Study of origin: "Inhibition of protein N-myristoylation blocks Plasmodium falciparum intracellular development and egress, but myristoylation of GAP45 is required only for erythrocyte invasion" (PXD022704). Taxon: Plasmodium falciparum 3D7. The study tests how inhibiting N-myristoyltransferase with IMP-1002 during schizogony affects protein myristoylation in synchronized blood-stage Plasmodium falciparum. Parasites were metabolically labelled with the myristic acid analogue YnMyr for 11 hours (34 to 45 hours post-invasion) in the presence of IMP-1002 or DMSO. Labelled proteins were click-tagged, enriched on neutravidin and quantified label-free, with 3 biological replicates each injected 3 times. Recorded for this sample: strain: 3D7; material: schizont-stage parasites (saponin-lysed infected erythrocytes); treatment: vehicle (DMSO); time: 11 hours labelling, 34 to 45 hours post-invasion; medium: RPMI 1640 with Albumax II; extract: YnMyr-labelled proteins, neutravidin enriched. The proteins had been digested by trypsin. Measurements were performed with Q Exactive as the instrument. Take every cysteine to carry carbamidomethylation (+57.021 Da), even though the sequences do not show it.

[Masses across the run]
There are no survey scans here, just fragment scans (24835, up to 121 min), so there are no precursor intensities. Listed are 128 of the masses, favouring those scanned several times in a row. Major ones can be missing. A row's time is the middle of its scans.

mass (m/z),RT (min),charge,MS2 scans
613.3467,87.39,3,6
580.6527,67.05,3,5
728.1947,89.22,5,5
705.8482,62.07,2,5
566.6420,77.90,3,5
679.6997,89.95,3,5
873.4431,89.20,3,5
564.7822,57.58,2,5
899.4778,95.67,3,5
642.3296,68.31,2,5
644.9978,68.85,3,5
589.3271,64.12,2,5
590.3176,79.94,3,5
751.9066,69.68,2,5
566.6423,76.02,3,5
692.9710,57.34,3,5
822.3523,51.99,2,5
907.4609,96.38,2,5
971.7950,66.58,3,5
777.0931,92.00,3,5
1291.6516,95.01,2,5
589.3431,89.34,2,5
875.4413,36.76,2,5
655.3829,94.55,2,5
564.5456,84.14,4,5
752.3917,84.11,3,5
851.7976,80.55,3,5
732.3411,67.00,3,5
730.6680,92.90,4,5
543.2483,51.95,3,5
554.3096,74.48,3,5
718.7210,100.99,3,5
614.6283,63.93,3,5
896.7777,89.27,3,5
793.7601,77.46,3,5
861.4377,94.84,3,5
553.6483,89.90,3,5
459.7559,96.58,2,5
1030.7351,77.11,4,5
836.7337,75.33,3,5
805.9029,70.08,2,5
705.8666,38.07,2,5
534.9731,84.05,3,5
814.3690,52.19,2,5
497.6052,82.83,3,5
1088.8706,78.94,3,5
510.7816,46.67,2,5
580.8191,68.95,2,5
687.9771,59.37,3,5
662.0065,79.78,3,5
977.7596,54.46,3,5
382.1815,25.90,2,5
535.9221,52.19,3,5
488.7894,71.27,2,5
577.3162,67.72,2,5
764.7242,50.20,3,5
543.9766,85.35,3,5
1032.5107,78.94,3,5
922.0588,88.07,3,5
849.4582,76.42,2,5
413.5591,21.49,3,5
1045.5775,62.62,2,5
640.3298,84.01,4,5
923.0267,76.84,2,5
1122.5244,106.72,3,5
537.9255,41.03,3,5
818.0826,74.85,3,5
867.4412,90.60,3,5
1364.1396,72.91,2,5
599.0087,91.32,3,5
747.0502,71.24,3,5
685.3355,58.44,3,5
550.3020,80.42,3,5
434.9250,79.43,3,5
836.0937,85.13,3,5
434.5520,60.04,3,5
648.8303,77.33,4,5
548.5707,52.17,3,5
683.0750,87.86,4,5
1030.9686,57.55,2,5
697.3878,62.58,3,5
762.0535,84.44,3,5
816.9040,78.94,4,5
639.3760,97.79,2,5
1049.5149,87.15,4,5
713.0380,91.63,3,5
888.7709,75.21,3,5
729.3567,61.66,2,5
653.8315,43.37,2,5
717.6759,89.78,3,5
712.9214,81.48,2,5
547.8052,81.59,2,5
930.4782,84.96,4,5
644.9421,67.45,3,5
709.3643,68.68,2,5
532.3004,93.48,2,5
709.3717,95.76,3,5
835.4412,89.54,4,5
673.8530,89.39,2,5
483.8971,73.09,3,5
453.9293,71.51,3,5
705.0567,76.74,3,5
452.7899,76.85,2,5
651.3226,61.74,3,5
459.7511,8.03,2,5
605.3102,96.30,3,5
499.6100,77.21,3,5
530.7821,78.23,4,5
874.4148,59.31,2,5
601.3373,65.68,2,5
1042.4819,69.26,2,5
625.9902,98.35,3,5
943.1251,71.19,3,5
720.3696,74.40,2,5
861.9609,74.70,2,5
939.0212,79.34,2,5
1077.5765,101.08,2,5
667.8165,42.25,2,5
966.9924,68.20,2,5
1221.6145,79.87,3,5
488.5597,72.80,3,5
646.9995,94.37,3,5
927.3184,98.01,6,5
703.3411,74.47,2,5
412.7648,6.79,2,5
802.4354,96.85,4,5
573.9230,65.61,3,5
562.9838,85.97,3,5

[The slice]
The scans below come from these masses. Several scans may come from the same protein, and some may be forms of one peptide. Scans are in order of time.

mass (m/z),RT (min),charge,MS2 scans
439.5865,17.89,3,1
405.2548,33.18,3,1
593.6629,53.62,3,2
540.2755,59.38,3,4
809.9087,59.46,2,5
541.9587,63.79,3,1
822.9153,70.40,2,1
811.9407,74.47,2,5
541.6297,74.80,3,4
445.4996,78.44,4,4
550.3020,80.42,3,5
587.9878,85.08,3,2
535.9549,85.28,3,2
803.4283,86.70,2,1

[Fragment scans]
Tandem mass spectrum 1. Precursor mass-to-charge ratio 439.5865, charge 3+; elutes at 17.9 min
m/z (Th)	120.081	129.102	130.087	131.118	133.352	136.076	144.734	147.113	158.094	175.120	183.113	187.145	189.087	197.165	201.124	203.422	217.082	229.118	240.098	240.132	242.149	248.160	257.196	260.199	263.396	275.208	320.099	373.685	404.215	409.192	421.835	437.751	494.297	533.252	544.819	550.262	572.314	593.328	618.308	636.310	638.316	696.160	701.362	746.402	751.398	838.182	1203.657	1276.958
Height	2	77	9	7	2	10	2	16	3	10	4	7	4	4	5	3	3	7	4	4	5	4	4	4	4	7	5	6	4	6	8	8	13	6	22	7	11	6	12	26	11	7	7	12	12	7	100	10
Sequences that fit: {"IDTLKKN[Deamidated]ENIK": "50%", "IDTLKKNEN[Deamidated]IK": "50%"}
Source protein: Merozoite surface protein 1 (MSP1, Q8I0U8)
Peak identities (best match):
147.11 y1 +K
260.20 y2 +I
618.31 y5 +N[Deamidated]EN
746.40 y6 +K
437.75 y7++ +K
494.30 y8++ +L
544.82 y9++ +T
1203.66 y10 +D
229.12 b2 +ID
129.10 y1-H2O
130.09 y1-NH3
593.33 y10-H2O++
201.12 a2
189.09 internal DT-CO
217.08 internal DT
257.20 internal KK

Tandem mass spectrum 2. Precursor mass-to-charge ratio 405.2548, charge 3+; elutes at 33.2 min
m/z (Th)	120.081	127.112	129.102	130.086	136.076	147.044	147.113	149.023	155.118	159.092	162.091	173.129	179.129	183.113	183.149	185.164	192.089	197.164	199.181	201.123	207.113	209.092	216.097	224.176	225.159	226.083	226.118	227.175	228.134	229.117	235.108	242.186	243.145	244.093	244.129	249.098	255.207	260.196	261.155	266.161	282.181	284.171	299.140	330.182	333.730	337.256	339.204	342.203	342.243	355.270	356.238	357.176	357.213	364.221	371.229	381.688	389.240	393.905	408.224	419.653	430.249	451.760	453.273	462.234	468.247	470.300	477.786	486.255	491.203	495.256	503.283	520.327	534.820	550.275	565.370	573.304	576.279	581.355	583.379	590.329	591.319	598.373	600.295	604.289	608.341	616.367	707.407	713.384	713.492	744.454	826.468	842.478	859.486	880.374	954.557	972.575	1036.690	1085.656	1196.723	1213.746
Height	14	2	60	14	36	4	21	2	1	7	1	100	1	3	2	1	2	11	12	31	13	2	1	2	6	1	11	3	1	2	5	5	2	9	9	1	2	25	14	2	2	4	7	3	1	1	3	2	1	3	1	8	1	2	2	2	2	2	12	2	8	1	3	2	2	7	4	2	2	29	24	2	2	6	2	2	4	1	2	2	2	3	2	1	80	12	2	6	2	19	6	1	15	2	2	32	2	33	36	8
Sequences that fit: {"KLLDKINEIK": "99%"}
Source protein: Merozoite surface protein 1 (MSP1, Q8I0U8)
Peak identities:
147.11 y1 +K
260.20 y2 +I
389.24 y3 +E
503.28 y4 +N
616.37 y5 +I
744.45 y6 +K
859.49 y7 +D
430.25 y7++
972.58 y8 +L
1085.66 y9 +L
242.19 b2 +KL
355.27 b3 +L
470.30 b4 +D
356.24 b6++ +KI
954.56 b8 +NE
477.79 b8++
129.10 y1-H2O
130.09 y1-NH3
371.23 y3-H2O
486.26 y4-NH3
364.22 y6-NH3++
534.82 y9-NH3++
224.18 b2-H2O
225.16 b2-NH3
337.26 b3-H2O
453.27 b4-NH3
1213.75 precursor
342.20 internal LLD
357.18 internal INE
357.21 internal LDK

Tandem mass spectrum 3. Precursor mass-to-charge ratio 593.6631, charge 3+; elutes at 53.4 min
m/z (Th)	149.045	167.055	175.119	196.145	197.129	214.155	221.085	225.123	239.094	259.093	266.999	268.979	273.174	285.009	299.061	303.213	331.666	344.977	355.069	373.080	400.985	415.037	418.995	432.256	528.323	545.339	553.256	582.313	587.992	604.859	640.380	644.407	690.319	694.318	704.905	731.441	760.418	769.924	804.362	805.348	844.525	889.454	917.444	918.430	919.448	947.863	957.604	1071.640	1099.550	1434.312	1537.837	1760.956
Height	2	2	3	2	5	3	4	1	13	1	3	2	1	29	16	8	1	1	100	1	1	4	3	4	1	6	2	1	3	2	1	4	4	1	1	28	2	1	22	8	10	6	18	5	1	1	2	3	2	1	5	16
Sequences that fit: {"QLEEAHNLISVLEKR": "99%"}
Source protein: Merozoite surface protein 1 (MSP1, Q8I0U8)
Peak identities:
175.12 y1 +R
303.21 y2 +K
432.26 y3 +E
545.34 y4 +L
273.17 y4++
644.41 y5 +V
731.44 y6 +S
844.53 y7 +I
957.60 y8 +L
1071.64 y9 +N
604.86 y10++ +H
640.38 y11++ +A
704.91 y12++ +E
1537.84 y13 +E
760.42 y13-H2O++
225.12 b2-NH3
553.26 b5-H2O
690.32 b6-H2O
804.36 b7-H2O
805.35 b7-NH3
917.44 b8-H2O
918.43 b8-NH3
214.16 a2
587.99 precursor-NH3+++
259.09 internal EE

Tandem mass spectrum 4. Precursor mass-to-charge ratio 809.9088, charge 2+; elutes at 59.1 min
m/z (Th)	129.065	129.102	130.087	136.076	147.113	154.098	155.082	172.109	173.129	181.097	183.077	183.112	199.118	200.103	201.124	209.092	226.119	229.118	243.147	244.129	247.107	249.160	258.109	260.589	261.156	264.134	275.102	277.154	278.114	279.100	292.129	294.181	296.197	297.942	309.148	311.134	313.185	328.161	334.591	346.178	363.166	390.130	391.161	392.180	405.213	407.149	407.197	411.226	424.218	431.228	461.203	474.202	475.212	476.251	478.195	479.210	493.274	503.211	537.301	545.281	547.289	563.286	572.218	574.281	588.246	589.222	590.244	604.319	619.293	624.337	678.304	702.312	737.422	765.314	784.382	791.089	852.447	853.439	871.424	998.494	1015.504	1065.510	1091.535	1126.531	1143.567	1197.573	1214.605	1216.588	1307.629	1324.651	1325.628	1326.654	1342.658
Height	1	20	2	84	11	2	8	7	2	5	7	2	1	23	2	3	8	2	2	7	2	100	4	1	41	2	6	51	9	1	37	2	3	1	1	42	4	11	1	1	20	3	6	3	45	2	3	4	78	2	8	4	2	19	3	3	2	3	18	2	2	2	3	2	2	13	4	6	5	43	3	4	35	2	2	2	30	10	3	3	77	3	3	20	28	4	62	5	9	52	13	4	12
Sequences that fit: {"LYQAQYDLSIYNK": "99%"}
Source protein: Merozoite surface protein 1 (MSP1, Q8I0U8)
Peak identities:
147.11 y1 +K
261.16 y2 +N
424.22 y3 +Y
537.30 y4 +I
624.34 y5 +S
737.42 y6 +L
852.45 y7 +D
1015.50 y8 +Y
1143.57 y9 +Q
1214.61 y10 +A
1342.66 y11 +Q
277.15 b2 +LY
405.21 b3 +Q
476.25 b4 +A
129.10 y1-H2O
130.09 y1-NH3
243.15 y2-H2O
244.13 y2-NH3
1126.53 y9-NH3
563.29 y9-H2O++
1197.57 y10-NH3
1324.65 y11-H2O
1325.63 y11-NH3
249.16 a2
172.11 internal QA-CO
173.13 internal LS-CO
183.11 internal LS-H2O
200.10 internal QA
201.12 internal LS
229.12 internal DL
264.13 internal YQ-CO
278.11 internal YN
292.13 internal YQ
328.16 internal QAQ
363.17 internal YQA
392.18 internal YDL
478.20 internal AQYD
479.21 internal YDLS
136.08 imm. Y

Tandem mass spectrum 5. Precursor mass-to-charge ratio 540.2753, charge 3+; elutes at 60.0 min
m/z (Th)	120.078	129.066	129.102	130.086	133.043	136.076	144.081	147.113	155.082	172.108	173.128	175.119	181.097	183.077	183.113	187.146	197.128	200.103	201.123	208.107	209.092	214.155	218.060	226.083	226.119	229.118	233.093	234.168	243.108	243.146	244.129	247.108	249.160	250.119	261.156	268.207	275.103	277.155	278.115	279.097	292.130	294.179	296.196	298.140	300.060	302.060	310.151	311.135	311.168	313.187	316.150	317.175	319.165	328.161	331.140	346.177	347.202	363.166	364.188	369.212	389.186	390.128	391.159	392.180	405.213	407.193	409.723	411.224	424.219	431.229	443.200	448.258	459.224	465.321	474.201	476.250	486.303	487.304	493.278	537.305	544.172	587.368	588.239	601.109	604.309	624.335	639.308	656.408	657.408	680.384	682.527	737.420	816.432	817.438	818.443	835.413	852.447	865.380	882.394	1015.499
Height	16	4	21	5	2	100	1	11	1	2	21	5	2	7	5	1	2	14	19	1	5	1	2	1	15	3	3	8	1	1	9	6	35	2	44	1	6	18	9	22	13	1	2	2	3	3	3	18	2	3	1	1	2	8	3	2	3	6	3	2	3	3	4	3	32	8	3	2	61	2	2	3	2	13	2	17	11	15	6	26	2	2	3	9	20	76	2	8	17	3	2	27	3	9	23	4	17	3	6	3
Same neutral mass as scan 4, in a different charge state. Shared peaks include that scan's b4, y1, y2, y3, y4, y5, y6 and y7.
Sequences that fit: {"LYQAQYDLSIYNK": "99%"}
Source protein: Merozoite surface protein 1 (MSP1, Q8I0U8)
Peak identities:
147.11 y1 +K
261.16 y2 +N
424.22 y3 +Y
537.31 y4 +I
624.34 y5 +S
737.42 y6 +L
369.21 y6++
852.45 y7 +D
277.16 b2 +LY
405.21 b3 +Q
476.25 b4 +A
604.31 b5 +Q
882.39 b7 +YD
129.10 y1-H2O
130.09 y1-NH3
243.15 y2-H2O
244.13 y2-NH3
407.19 y3-NH3
835.41 y7-NH3
459.22 b4-NH3
865.38 b7-NH3
249.16 a2
448.26 a4
172.11 internal QA-CO
173.13 internal LS-CO
183.11 internal LS-H2O
200.10 internal QA
201.12 internal LS
229.12 internal DL
250.12 internal YN-CO
278.12 internal YN
279.10 internal YD
292.13 internal YQ
298.14 internal DLS-H2O
316.15 internal DLS
328.16 internal QAQ
346.18 internal SIY-H2O
363.17 internal YQA
364.19 internal SIY
392.18 internal YDL
136.08 imm. Y

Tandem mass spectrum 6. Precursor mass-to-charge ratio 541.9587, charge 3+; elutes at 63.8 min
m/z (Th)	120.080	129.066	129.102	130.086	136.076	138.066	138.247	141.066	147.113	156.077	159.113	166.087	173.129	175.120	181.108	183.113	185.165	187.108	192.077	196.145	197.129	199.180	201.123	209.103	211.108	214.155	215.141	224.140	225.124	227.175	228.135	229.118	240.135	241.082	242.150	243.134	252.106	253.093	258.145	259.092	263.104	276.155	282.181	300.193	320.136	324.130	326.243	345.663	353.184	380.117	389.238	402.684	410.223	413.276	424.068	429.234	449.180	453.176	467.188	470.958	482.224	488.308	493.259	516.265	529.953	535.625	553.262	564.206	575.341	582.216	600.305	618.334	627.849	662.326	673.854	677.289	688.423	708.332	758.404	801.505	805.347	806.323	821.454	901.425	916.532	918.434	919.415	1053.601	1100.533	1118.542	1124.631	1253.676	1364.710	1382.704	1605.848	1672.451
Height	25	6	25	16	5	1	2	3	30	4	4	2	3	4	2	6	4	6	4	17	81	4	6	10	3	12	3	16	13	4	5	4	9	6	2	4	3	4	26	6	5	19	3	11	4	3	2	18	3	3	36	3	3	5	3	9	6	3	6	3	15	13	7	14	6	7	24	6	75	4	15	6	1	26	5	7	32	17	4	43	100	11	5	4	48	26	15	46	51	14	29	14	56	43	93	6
Sequences that fit: {"QLEEAHN[Deamidated]LISVLEK": "99%"}
Source protein: Merozoite surface protein 1 (MSP1, Q8I0U8)
Peak identities:
147.11 y1 +K
276.16 y2 +E
389.24 y3 +L
488.31 y4 +V
575.34 y5 +S
688.42 y6 +I
801.51 y7 +L
916.53 y8 +N[Deamidated]
1053.60 y9 +H
1124.63 y10 +A
1253.68 y11 +E
1382.70 y12 +E
242.15 b2 +QL
708.33 b6
129.10 y1-H2O
130.09 y1-NH3
258.15 y2-H2O
618.33 y11-H2O++
1364.71 y12-H2O
224.14 b2-H2O
225.12 b2-NH3
353.18 b3-H2O
482.22 b4-H2O
553.26 b5-H2O
345.66 b6-H2O++
805.35 b7-H2O
806.32 b7-NH3
918.43 b8-H2O
919.42 b8-NH3
516.27 b9-H2O++
1118.54 b10-H2O
214.16 a2
159.11 internal SV-CO
173.13 internal IS-CO
181.11 internal AH-CO
183.11 internal IS-H2O
187.11 internal SV
199.18 internal LI-CO
201.12 internal IS
209.10 internal AH
215.14 internal LE-CO
227.18 internal LI
229.12 internal N[Deamidated]L
241.08 internal EE-H2O
243.13 internal LE
253.09 internal HN[Deamidated]
259.09 internal EE
282.18 internal ISV-H2O
300.19 internal ISV
324.13 internal AHN[Deamidated]
413.28 internal LISV
429.23 internal N[Deamidated]LIS
453.18 internal EAHN[Deamidated]
467.19 internal EEAH

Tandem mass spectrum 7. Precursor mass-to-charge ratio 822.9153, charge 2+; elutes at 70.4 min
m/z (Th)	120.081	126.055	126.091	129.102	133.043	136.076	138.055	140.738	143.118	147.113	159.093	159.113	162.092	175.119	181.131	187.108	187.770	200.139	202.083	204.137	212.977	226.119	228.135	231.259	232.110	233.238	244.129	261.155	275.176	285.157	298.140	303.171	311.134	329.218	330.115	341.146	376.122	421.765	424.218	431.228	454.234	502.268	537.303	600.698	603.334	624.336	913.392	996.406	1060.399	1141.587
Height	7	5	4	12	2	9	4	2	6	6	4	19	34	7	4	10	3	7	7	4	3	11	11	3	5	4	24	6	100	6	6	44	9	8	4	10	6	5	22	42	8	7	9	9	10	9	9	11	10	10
Relative to scan 5, the neutral mass is about 26.01 Da heavier. Recurring here: scan 5's y1, y2, y3, y4 and y5. Moved by the same mass: scan 5's b2 to 303.17, b3 to 431.23, b4 to 502.27.
Sequences that fit: {"[Delta:H(2)C(2)]-LYQAQYDLSIYNK": "90%"}
Source protein: Merozoite surface protein 1 (MSP1, Q8I0U8)
Peak identities:
147.11 y1 +K
261.16 y2 +N
424.22 y3 +Y
537.30 y4 +I
624.34 y5 +S
303.17 b2 +[Delta:H(2)C(2)]-LY
431.23 b3 +Q
502.27 b4 +A
129.10 y1-H2O
244.13 y2-NH3
285.16 b2-H2O
275.18 a2
136.08 imm. Y

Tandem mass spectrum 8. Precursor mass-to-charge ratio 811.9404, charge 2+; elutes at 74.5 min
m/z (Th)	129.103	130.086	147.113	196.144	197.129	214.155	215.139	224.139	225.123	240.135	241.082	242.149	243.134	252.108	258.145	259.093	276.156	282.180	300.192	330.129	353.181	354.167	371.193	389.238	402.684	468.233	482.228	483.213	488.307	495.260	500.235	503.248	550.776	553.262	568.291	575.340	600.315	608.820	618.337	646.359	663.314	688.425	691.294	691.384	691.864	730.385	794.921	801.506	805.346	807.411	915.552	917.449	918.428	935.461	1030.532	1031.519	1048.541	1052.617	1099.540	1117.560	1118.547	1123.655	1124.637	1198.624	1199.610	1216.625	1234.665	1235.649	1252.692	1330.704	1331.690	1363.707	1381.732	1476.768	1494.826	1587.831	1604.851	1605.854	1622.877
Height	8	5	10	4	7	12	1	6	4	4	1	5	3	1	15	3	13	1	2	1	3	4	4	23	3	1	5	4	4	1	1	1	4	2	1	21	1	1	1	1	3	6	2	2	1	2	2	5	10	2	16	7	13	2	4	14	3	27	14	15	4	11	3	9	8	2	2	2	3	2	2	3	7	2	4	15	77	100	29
Compared with scan 6, this peptide measures about 0.99 Da lighter. The peaks in common include that scan's b2, y1, y2, y3, y4, y5, y6 and y7. Shifted by that mass: scan 6's y8 to 915.55, y9 to 1052.62, y10 to 1123.66, y11 to 1252.69, y12 to 1381.73.
Sequences that fit: {"QLEEAHNLISVLEK": "99%"}
Source protein: Merozoite surface protein 1 (MSP1, Q8I0U8)
Peak identities:
147.11 y1 +K
276.16 y2 +E
389.24 y3 +L
488.31 y4 +V
575.34 y5 +S
688.43 y6 +I
801.51 y7 +L
915.55 y8 +N
1052.62 y9 +H
1123.66 y10 +A
1252.69 y11 +E
1381.73 y12 +E
1494.83 y13 +L
242.15 b2 +QL
371.19 b3 +E
500.24 b4 +E
935.46 b8
468.23 b8++
1048.54 b9 +I
568.29 b10++ +S
1476.77 b13 +VLE
129.10 y1-H2O
130.09 y1-NH3
258.15 y2-H2O
618.34 y11-NH3++
224.14 b2-H2O
225.12 b2-NH3
353.18 b3-H2O
354.17 b3-NH3
482.23 b4-H2O
483.21 b4-NH3
553.26 b5-H2O
805.35 b7-NH3
402.68 b7-H2O++
917.45 b8-H2O
918.43 b8-NH3
1030.53 b9-H2O
1031.52 b9-NH3
1117.56 b10-H2O
1118.55 b10-NH3
1216.63 b11-H2O
608.82 b11-H2O++
1330.70 b12-NH3
214.16 a2
1622.88 precursor
215.14 internal LE-CO
241.08 internal EE-H2O
243.13 internal LE
252.11 internal HN
259.09 internal EE
282.18 internal ISV-H2O
300.19 internal ISV
330.13 internal EEA

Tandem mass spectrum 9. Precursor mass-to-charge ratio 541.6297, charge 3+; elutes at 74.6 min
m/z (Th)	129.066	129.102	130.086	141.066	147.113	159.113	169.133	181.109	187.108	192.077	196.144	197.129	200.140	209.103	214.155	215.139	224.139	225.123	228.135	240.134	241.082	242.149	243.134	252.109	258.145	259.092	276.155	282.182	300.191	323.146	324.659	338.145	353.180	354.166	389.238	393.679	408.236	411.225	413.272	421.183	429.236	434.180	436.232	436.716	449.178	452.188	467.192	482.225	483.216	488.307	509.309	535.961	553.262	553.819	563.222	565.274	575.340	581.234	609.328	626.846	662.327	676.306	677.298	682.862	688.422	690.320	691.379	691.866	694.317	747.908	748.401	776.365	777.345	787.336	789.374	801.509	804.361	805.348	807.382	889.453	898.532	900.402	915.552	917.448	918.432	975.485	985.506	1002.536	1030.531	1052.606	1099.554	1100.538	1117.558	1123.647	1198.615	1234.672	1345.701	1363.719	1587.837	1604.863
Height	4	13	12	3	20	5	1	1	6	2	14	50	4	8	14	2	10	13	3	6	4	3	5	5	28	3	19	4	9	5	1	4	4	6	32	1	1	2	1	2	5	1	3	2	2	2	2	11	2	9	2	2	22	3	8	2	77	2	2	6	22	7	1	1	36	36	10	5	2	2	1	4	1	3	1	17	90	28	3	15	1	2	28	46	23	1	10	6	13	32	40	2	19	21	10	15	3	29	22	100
Same neutral mass as scan 8, in a different charge state and at about the same time. Shared peaks include scan 8's y3, y4, y5, y6, y7, y8, y9 and y10.
Sequences that fit: {"QLEEAHNLISVLEK": "99%"}
Source protein: Merozoite surface protein 1 (MSP1, Q8I0U8)
Peak identities:
147.11 y1 +K
276.16 y2 +E
389.24 y3 +L
488.31 y4 +V
575.34 y5 +S
688.42 y6 +I
801.51 y7 +L
915.55 y8 +N
1052.61 y9 +H
1123.65 y10 +A
626.85 y11++ +E
747.91 y13++ +LE
242.15 b2 +QL
129.10 y1-H2O
130.09 y1-NH3
258.15 y2-H2O
553.82 y10-NH3++
1234.67 y11-H2O
1363.72 y12-H2O
682.86 y12-NH3++
224.14 b2-H2O
225.12 b2-NH3
353.18 b3-H2O
354.17 b3-NH3
482.23 b4-H2O
553.26 b5-H2O
690.32 b6-H2O
804.36 b7-H2O
805.35 b7-NH3
917.45 b8-H2O
918.43 b8-NH3
1030.53 b9-H2O
1117.56 b10-H2O
214.16 a2
159.11 internal SV-CO
181.11 internal AH-CO
187.11 internal SV
200.14 internal NL-CO
209.10 internal AH
215.14 internal LE-CO
228.14 internal NL
241.08 internal EE-H2O
243.13 internal LE
252.11 internal HN
259.09 internal EE
282.18 internal ISV-H2O
300.19 internal ISV
323.15 internal AHN
338.15 internal EAH
413.27 internal LISV
429.24 internal SVLE
436.23 internal AHNL
452.19 internal EAHN

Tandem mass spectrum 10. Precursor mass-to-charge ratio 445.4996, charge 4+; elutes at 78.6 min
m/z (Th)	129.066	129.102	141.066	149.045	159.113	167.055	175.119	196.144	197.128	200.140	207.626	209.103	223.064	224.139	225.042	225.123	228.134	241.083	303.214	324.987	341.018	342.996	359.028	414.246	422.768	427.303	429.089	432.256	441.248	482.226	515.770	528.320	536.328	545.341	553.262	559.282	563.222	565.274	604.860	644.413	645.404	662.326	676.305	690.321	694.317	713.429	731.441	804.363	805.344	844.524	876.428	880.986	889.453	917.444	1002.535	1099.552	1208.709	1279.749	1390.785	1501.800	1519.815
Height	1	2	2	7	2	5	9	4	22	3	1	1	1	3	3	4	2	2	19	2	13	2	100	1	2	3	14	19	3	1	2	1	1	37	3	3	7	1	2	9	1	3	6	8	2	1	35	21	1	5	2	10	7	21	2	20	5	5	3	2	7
The same neutral mass as scan 3, in a different charge state, but 25 min later. Shared peaks include scan 3's y1, y2, y3, y4, y5, y6, y7 and y10++.
Sequences that fit: {"QLEEAHNLISVLEKR": "99%"}
Source protein: Merozoite surface protein 1 (MSP1, Q8I0U8)
Peak identities:
175.12 y1 +R
303.21 y2 +K
432.26 y3 +E
545.34 y4 +L
644.41 y5 +V
731.44 y6 +S
844.52 y7 +I
422.77 y7++
536.33 y9++ +NL
1208.71 y10 +H
604.86 y10++
1279.75 y11 +A
414.25 y3-H2O
207.63 y3-H2O++
713.43 y6-H2O
1390.79 y12-H2O
1519.82 y13-H2O
224.14 b2-H2O
225.12 b2-NH3
482.23 b4-H2O
553.26 b5-H2O
690.32 b6-H2O
804.36 b7-H2O
805.34 b7-NH3
917.44 b8-H2O
515.77 b9-H2O++
559.28 b10-H2O++
200.14 internal NL-CO
209.10 internal AH
228.13 internal NL

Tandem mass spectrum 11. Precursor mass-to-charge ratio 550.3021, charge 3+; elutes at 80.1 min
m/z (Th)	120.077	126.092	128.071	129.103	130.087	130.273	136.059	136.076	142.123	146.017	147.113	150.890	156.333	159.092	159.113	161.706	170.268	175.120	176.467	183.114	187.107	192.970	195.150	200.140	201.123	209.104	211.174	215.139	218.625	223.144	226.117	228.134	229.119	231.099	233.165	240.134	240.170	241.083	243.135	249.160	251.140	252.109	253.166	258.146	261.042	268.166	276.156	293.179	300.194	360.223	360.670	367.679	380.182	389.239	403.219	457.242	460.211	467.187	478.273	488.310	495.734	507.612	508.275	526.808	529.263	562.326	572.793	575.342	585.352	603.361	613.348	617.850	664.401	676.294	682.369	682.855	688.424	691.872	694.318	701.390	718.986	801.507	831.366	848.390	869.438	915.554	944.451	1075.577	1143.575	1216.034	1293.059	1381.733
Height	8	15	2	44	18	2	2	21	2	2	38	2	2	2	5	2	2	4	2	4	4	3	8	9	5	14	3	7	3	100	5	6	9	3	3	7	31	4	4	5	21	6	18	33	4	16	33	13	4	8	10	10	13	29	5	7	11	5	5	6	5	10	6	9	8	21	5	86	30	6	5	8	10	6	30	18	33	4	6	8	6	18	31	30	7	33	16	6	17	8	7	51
Relative to scan 9, this peptide measures about 26.02 Da heavier. The peaks in common include that scan's y1, y2, y3, y4, y5, y6, y7 and y8. Moved by the same mass: that scan's b2 to 268.17.
Sequences that fit: {"[Delta:H(2)C(2)]-QLEEAHNLISVLEK": "80%", "another sequence or form": "20%"}
Source protein: Merozoite surface protein 1 (MSP1, Q8I0U8), if the peptide is right
Peak identities:
147.11 y1 +K
276.16 y2 +E
389.24 y3 +L
488.31 y4 +V
575.34 y5 +S
688.42 y6 +I
801.51 y7 +L
915.55 y8 +N
526.81 y9++ +H
562.33 y10++ +A
1381.73 y12 +EE
268.17 b2 +[Delta:H(2)C(2)]-QL
367.68 b6++
848.39 b7 +N
129.10 y1-H2O
130.09 y1-NH3
258.15 y2-H2O
617.85 y11-H2O++
682.37 y12-H2O++
682.86 y12-NH3++
251.14 b2-NH3
380.18 b3-NH3
831.37 b7-NH3
944.45 b8-NH3
529.26 b9-NH3++
1143.58 b10-H2O
572.79 b10-NH3++
240.17 a2
159.11 internal SV-CO
183.11 internal IS-H2O
187.11 internal SV
200.14 internal NL-CO
201.12 internal IS
209.10 internal AH
215.14 internal LE-CO
228.13 internal NL
243.14 internal LE
252.11 internal HN
300.19 internal ISV
467.19 internal EEAH

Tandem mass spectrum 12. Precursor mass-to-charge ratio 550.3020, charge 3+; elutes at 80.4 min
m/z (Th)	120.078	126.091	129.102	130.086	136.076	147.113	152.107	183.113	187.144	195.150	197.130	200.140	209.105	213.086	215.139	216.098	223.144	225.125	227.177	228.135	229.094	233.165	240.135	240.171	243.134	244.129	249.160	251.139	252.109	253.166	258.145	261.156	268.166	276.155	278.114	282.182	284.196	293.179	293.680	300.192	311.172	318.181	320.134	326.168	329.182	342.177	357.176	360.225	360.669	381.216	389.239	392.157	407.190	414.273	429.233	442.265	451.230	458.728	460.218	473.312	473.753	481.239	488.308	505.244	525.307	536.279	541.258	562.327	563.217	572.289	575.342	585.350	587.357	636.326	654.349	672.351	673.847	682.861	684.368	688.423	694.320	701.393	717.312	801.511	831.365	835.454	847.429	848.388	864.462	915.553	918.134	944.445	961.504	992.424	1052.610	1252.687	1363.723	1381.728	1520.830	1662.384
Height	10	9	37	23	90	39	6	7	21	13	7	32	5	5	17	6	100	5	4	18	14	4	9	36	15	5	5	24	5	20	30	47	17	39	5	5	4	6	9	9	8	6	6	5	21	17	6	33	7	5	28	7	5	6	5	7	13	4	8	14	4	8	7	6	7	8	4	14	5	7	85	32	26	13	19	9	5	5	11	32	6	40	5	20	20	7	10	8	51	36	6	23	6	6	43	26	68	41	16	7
Against scan 9, this peptide measures about 26.02 Da heavier. Recurring here: scan 9's y2, y3, y4, y5, y6, y7, y8 and y9. Shifted by that mass: scan 9's b2 to 268.17.
Sequences that fit: {"[Delta:H(2)C(2)]-QLEEAHNLISVLEK": "80%", "another sequence or form": "20%"}
Source protein: Merozoite surface protein 1 (MSP1, Q8I0U8), if the peptide is right
Peak identities:
147.11 y1 +K
276.16 y2 +E
389.24 y3 +L
488.31 y4 +V
575.34 y5 +S
688.42 y6 +I
801.51 y7 +L
915.55 y8 +N
1052.61 y9 +H
562.33 y10++ +A
1252.69 y11 +E
1381.73 y12 +E
268.17 b2 +[Delta:H(2)C(2)]-QL
848.39 b7
481.24 b8++ +L
129.10 y1-H2O
130.09 y1-NH3
258.15 y2-H2O
1363.72 y12-H2O
682.86 y12-NH3++
251.14 b2-NH3
717.31 b6-NH3
831.37 b7-NH3
944.45 b8-NH3
572.29 b10-H2O++
240.17 a2
282.18 internal ISV-H2O
300.19 internal ISV
429.23 internal SVLE

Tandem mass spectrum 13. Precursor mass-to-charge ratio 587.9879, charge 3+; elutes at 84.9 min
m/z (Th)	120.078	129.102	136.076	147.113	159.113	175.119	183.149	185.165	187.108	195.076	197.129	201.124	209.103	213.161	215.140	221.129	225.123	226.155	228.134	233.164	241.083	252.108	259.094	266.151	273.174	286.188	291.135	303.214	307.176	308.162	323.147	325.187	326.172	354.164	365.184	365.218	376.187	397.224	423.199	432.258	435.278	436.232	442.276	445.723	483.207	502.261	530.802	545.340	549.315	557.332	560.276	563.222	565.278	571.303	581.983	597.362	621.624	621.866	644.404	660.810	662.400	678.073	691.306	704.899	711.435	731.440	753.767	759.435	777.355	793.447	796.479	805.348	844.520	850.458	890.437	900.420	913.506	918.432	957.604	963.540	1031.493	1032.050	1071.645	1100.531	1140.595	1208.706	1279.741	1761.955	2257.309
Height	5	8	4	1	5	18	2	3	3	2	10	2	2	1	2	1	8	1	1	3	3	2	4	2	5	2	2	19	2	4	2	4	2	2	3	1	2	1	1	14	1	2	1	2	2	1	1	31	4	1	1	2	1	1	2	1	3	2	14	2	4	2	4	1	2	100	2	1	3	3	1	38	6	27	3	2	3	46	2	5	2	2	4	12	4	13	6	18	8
Against scan 3, this peptide measures about 17.03 Da lighter. Shared peaks include scan 3's y4, y4++, y5, y6, y7, y8, y9 and y12++.
Sequences that fit: {"[Gln->pyro-Glu]-QLEEAHNLISVLEKR": "99%"}
Source protein: Merozoite surface protein 1 (MSP1, Q8I0U8)
Peak identities:
175.12 y1 +R
303.21 y2 +K
432.26 y3 +E
545.34 y4 +L
273.17 y4++
644.40 y5 +V
731.44 y6 +S
844.52 y7 +I
957.60 y8 +L
1071.65 y9 +N
1208.71 y10 +H
1279.74 y11 +A
704.90 y12++ +E
225.12 b2 +[Gln->pyro-Glu]-QL
354.16 b3 +E
483.21 b4 +E
691.31 b6 +AH
805.35 b7 +N
918.43 b8 +L
286.19 y2-NH3
900.42 b8-H2O
1100.53 b10-H2O
197.13 a2
326.17 a3
777.36 a7
890.44 a8
581.98 precursor-H2O+++
1761.96 precursor
159.11 internal SV-CO
185.17 internal VL-CO
187.11 internal SV
201.12 internal IS
209.10 internal AH
213.16 internal VL
228.13 internal NL
241.08 internal EE-H2O
252.11 internal HN
259.09 internal EE
323.15 internal AHN
436.23 internal AHNL

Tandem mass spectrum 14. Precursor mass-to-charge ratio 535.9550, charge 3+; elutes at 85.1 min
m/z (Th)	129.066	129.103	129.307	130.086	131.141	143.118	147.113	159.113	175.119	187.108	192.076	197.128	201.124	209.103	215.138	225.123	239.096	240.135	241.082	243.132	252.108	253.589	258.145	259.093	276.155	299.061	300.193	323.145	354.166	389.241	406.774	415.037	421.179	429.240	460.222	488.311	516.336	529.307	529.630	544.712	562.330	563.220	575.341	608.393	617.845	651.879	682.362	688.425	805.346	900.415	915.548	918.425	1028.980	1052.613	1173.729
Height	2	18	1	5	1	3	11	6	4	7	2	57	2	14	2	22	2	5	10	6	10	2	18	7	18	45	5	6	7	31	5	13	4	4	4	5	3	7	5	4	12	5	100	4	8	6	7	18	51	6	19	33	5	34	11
Relative to scan 8, this peptide measures about 17.02 Da lighter. Recurring here: that scan's y1, y2, y3, y4, y5, y6, y8 and y9. Shifted by that mass: scan 8's b2 to 225.12, b3 to 354.17, b8 to 918.43.
Sequences that fit: {"[Gln->pyro-Glu]-QLEEAHNLISVLEK": "99%"}
Source protein: Merozoite surface protein 1 (MSP1, Q8I0U8)
Peak identities:
147.11 y1 +K
276.16 y2 +E
389.24 y3 +L
488.31 y4 +V
575.34 y5 +S
688.43 y6 +I
915.55 y8 +NL
1052.61 y9 +H
562.33 y10++ +A
225.12 b2 +[Gln->pyro-Glu]-QL
354.17 b3 +E
805.35 b7
918.43 b8 +L
129.10 y1-H2O
130.09 y1-NH3
258.15 y2-H2O
617.85 y11-H2O++
682.36 y12-H2O++
900.42 b8-H2O
197.13 a2
159.11 internal SV-CO
187.11 internal SV
201.12 internal IS
209.10 internal AH
215.14 internal LE-CO
241.08 internal EE-H2O
243.13 internal LE
252.11 internal HN
259.09 internal EE
300.19 internal ISV
323.15 internal AHN

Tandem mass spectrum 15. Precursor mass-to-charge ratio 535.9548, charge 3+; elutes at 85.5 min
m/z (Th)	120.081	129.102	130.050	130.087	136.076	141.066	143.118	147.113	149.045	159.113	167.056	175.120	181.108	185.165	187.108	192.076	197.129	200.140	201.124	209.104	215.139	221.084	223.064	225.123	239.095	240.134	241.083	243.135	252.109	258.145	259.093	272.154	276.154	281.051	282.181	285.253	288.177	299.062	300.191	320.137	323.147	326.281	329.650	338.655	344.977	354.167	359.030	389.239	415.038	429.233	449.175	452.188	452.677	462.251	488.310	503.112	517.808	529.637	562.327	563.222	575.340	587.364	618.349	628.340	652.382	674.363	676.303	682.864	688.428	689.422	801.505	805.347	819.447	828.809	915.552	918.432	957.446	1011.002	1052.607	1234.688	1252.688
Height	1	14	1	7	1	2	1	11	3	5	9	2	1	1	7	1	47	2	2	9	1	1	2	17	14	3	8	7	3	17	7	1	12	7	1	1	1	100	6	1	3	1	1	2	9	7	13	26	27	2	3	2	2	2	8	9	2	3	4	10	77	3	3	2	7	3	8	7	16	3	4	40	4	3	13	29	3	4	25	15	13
The same precursor as scan 14 and at about the same time. Recurring here: scan 14's y2, y3, y4, y5, y6, y8, y9 and y10++.
Sequences that fit: {"[Gln->pyro-Glu]-QLEEAHNLISVLEK": "99%"}
Source protein: Merozoite surface protein 1 (MSP1, Q8I0U8)
Peak identities:
147.11 y1 +K
276.15 y2 +E
389.24 y3 +L
488.31 y4 +V
575.34 y5 +S
288.18 y5++
688.43 y6 +I
801.51 y7 +L
915.55 y8 +N
1052.61 y9 +H
562.33 y10++ +A
1252.69 y11 +E
225.12 b2 +[Gln->pyro-Glu]-QL
354.17 b3 +E
805.35 b7
918.43 b8 +L
129.10 y1-H2O
130.09 y1-NH3
258.15 y2-H2O
517.81 y9-H2O++
1234.69 y11-H2O
197.13 a2
159.11 internal SV-CO
181.11 internal AH-CO
187.11 internal SV
201.12 internal IS
209.10 internal AH
215.14 internal LE-CO
241.08 internal EE-H2O
243.14 internal LE
252.11 internal HN
259.09 internal EE
282.18 internal ISV-H2O
300.19 internal ISV
323.15 internal AHN
429.23 internal SVLE
452.19 internal EAHN

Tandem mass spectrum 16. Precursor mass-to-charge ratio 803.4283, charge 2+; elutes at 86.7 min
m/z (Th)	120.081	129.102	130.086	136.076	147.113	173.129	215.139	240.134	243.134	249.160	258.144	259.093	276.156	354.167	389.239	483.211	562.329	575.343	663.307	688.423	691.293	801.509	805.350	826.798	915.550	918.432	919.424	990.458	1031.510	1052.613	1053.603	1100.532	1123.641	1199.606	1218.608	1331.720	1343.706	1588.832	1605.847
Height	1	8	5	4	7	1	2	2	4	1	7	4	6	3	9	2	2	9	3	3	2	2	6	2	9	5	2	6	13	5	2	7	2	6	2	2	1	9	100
The same neutral mass as scan 15, at another charge. Recurring here: scan 15's y2, y3, y5, y6, y7, y8, y9 and y10++.
Sequences that fit: {"[Gln->pyro-Glu]-QLEEAHNLISVLEK": "99%"}
Source protein: Merozoite surface protein 1 (MSP1, Q8I0U8)
Peak identities:
147.11 y1 +K
276.16 y2 +E
389.24 y3 +L
575.34 y5 +SV
688.42 y6 +I
801.51 y7 +L
915.55 y8 +N
1052.61 y9 +H
1123.64 y10 +A
562.33 y10++
354.17 b3 +[Gln->pyro-Glu]-QLE
483.21 b4 +E
805.35 b7 +AHN
918.43 b8 +L
1031.51 b9 +I
129.10 y1-H2O
130.09 y1-NH3
258.14 y2-H2O
1100.53 b10-H2O
1199.61 b11-H2O
1605.85 precursor
215.14 internal LE-CO
243.13 internal LE
259.09 internal EE

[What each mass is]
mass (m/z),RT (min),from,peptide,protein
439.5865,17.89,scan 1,IDTLKKN[Deamidated]ENIK (site uncertain),MSP1
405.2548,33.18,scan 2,KLLDKINEIK,MSP1
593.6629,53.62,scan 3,QLEEAHNLISVLEKR,MSP1
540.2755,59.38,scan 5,LYQAQYDLSIYNK,MSP1
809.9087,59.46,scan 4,LYQAQYDLSIYNK,MSP1
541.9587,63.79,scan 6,QLEEAHN[Deamidated]LISVLEK,MSP1
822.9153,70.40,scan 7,[Delta:H(2)C(2)]-LYQAQYDLSIYNK,MSP1
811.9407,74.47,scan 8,QLEEAHNLISVLEK,MSP1
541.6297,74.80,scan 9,QLEEAHNLISVLEK,MSP1
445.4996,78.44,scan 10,QLEEAHNLISVLEKR,MSP1
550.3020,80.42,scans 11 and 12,[Delta:H(2)C(2)]-QLEEAHNLISVLEK (uncertain),"MSP1, if the peptide is right"
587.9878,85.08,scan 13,[Gln->pyro-Glu]-QLEEAHNLISVLEKR,MSP1
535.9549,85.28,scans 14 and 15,[Gln->pyro-Glu]-QLEEAHNLISVLEK,MSP1
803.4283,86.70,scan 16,[Gln->pyro-Glu]-QLEEAHNLISVLEK,MSP1

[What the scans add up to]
- Scans 1, 2, 3, 4, 5, 6, 7, 8, 9, 10, 13, 14, 15 and 16: 5 peptides of Merozoite surface protein 1 (MSP1, Q8I0U8). These scans cover residues 293-341 of its 1720 residues. Scans 11 and 12 may belong here too.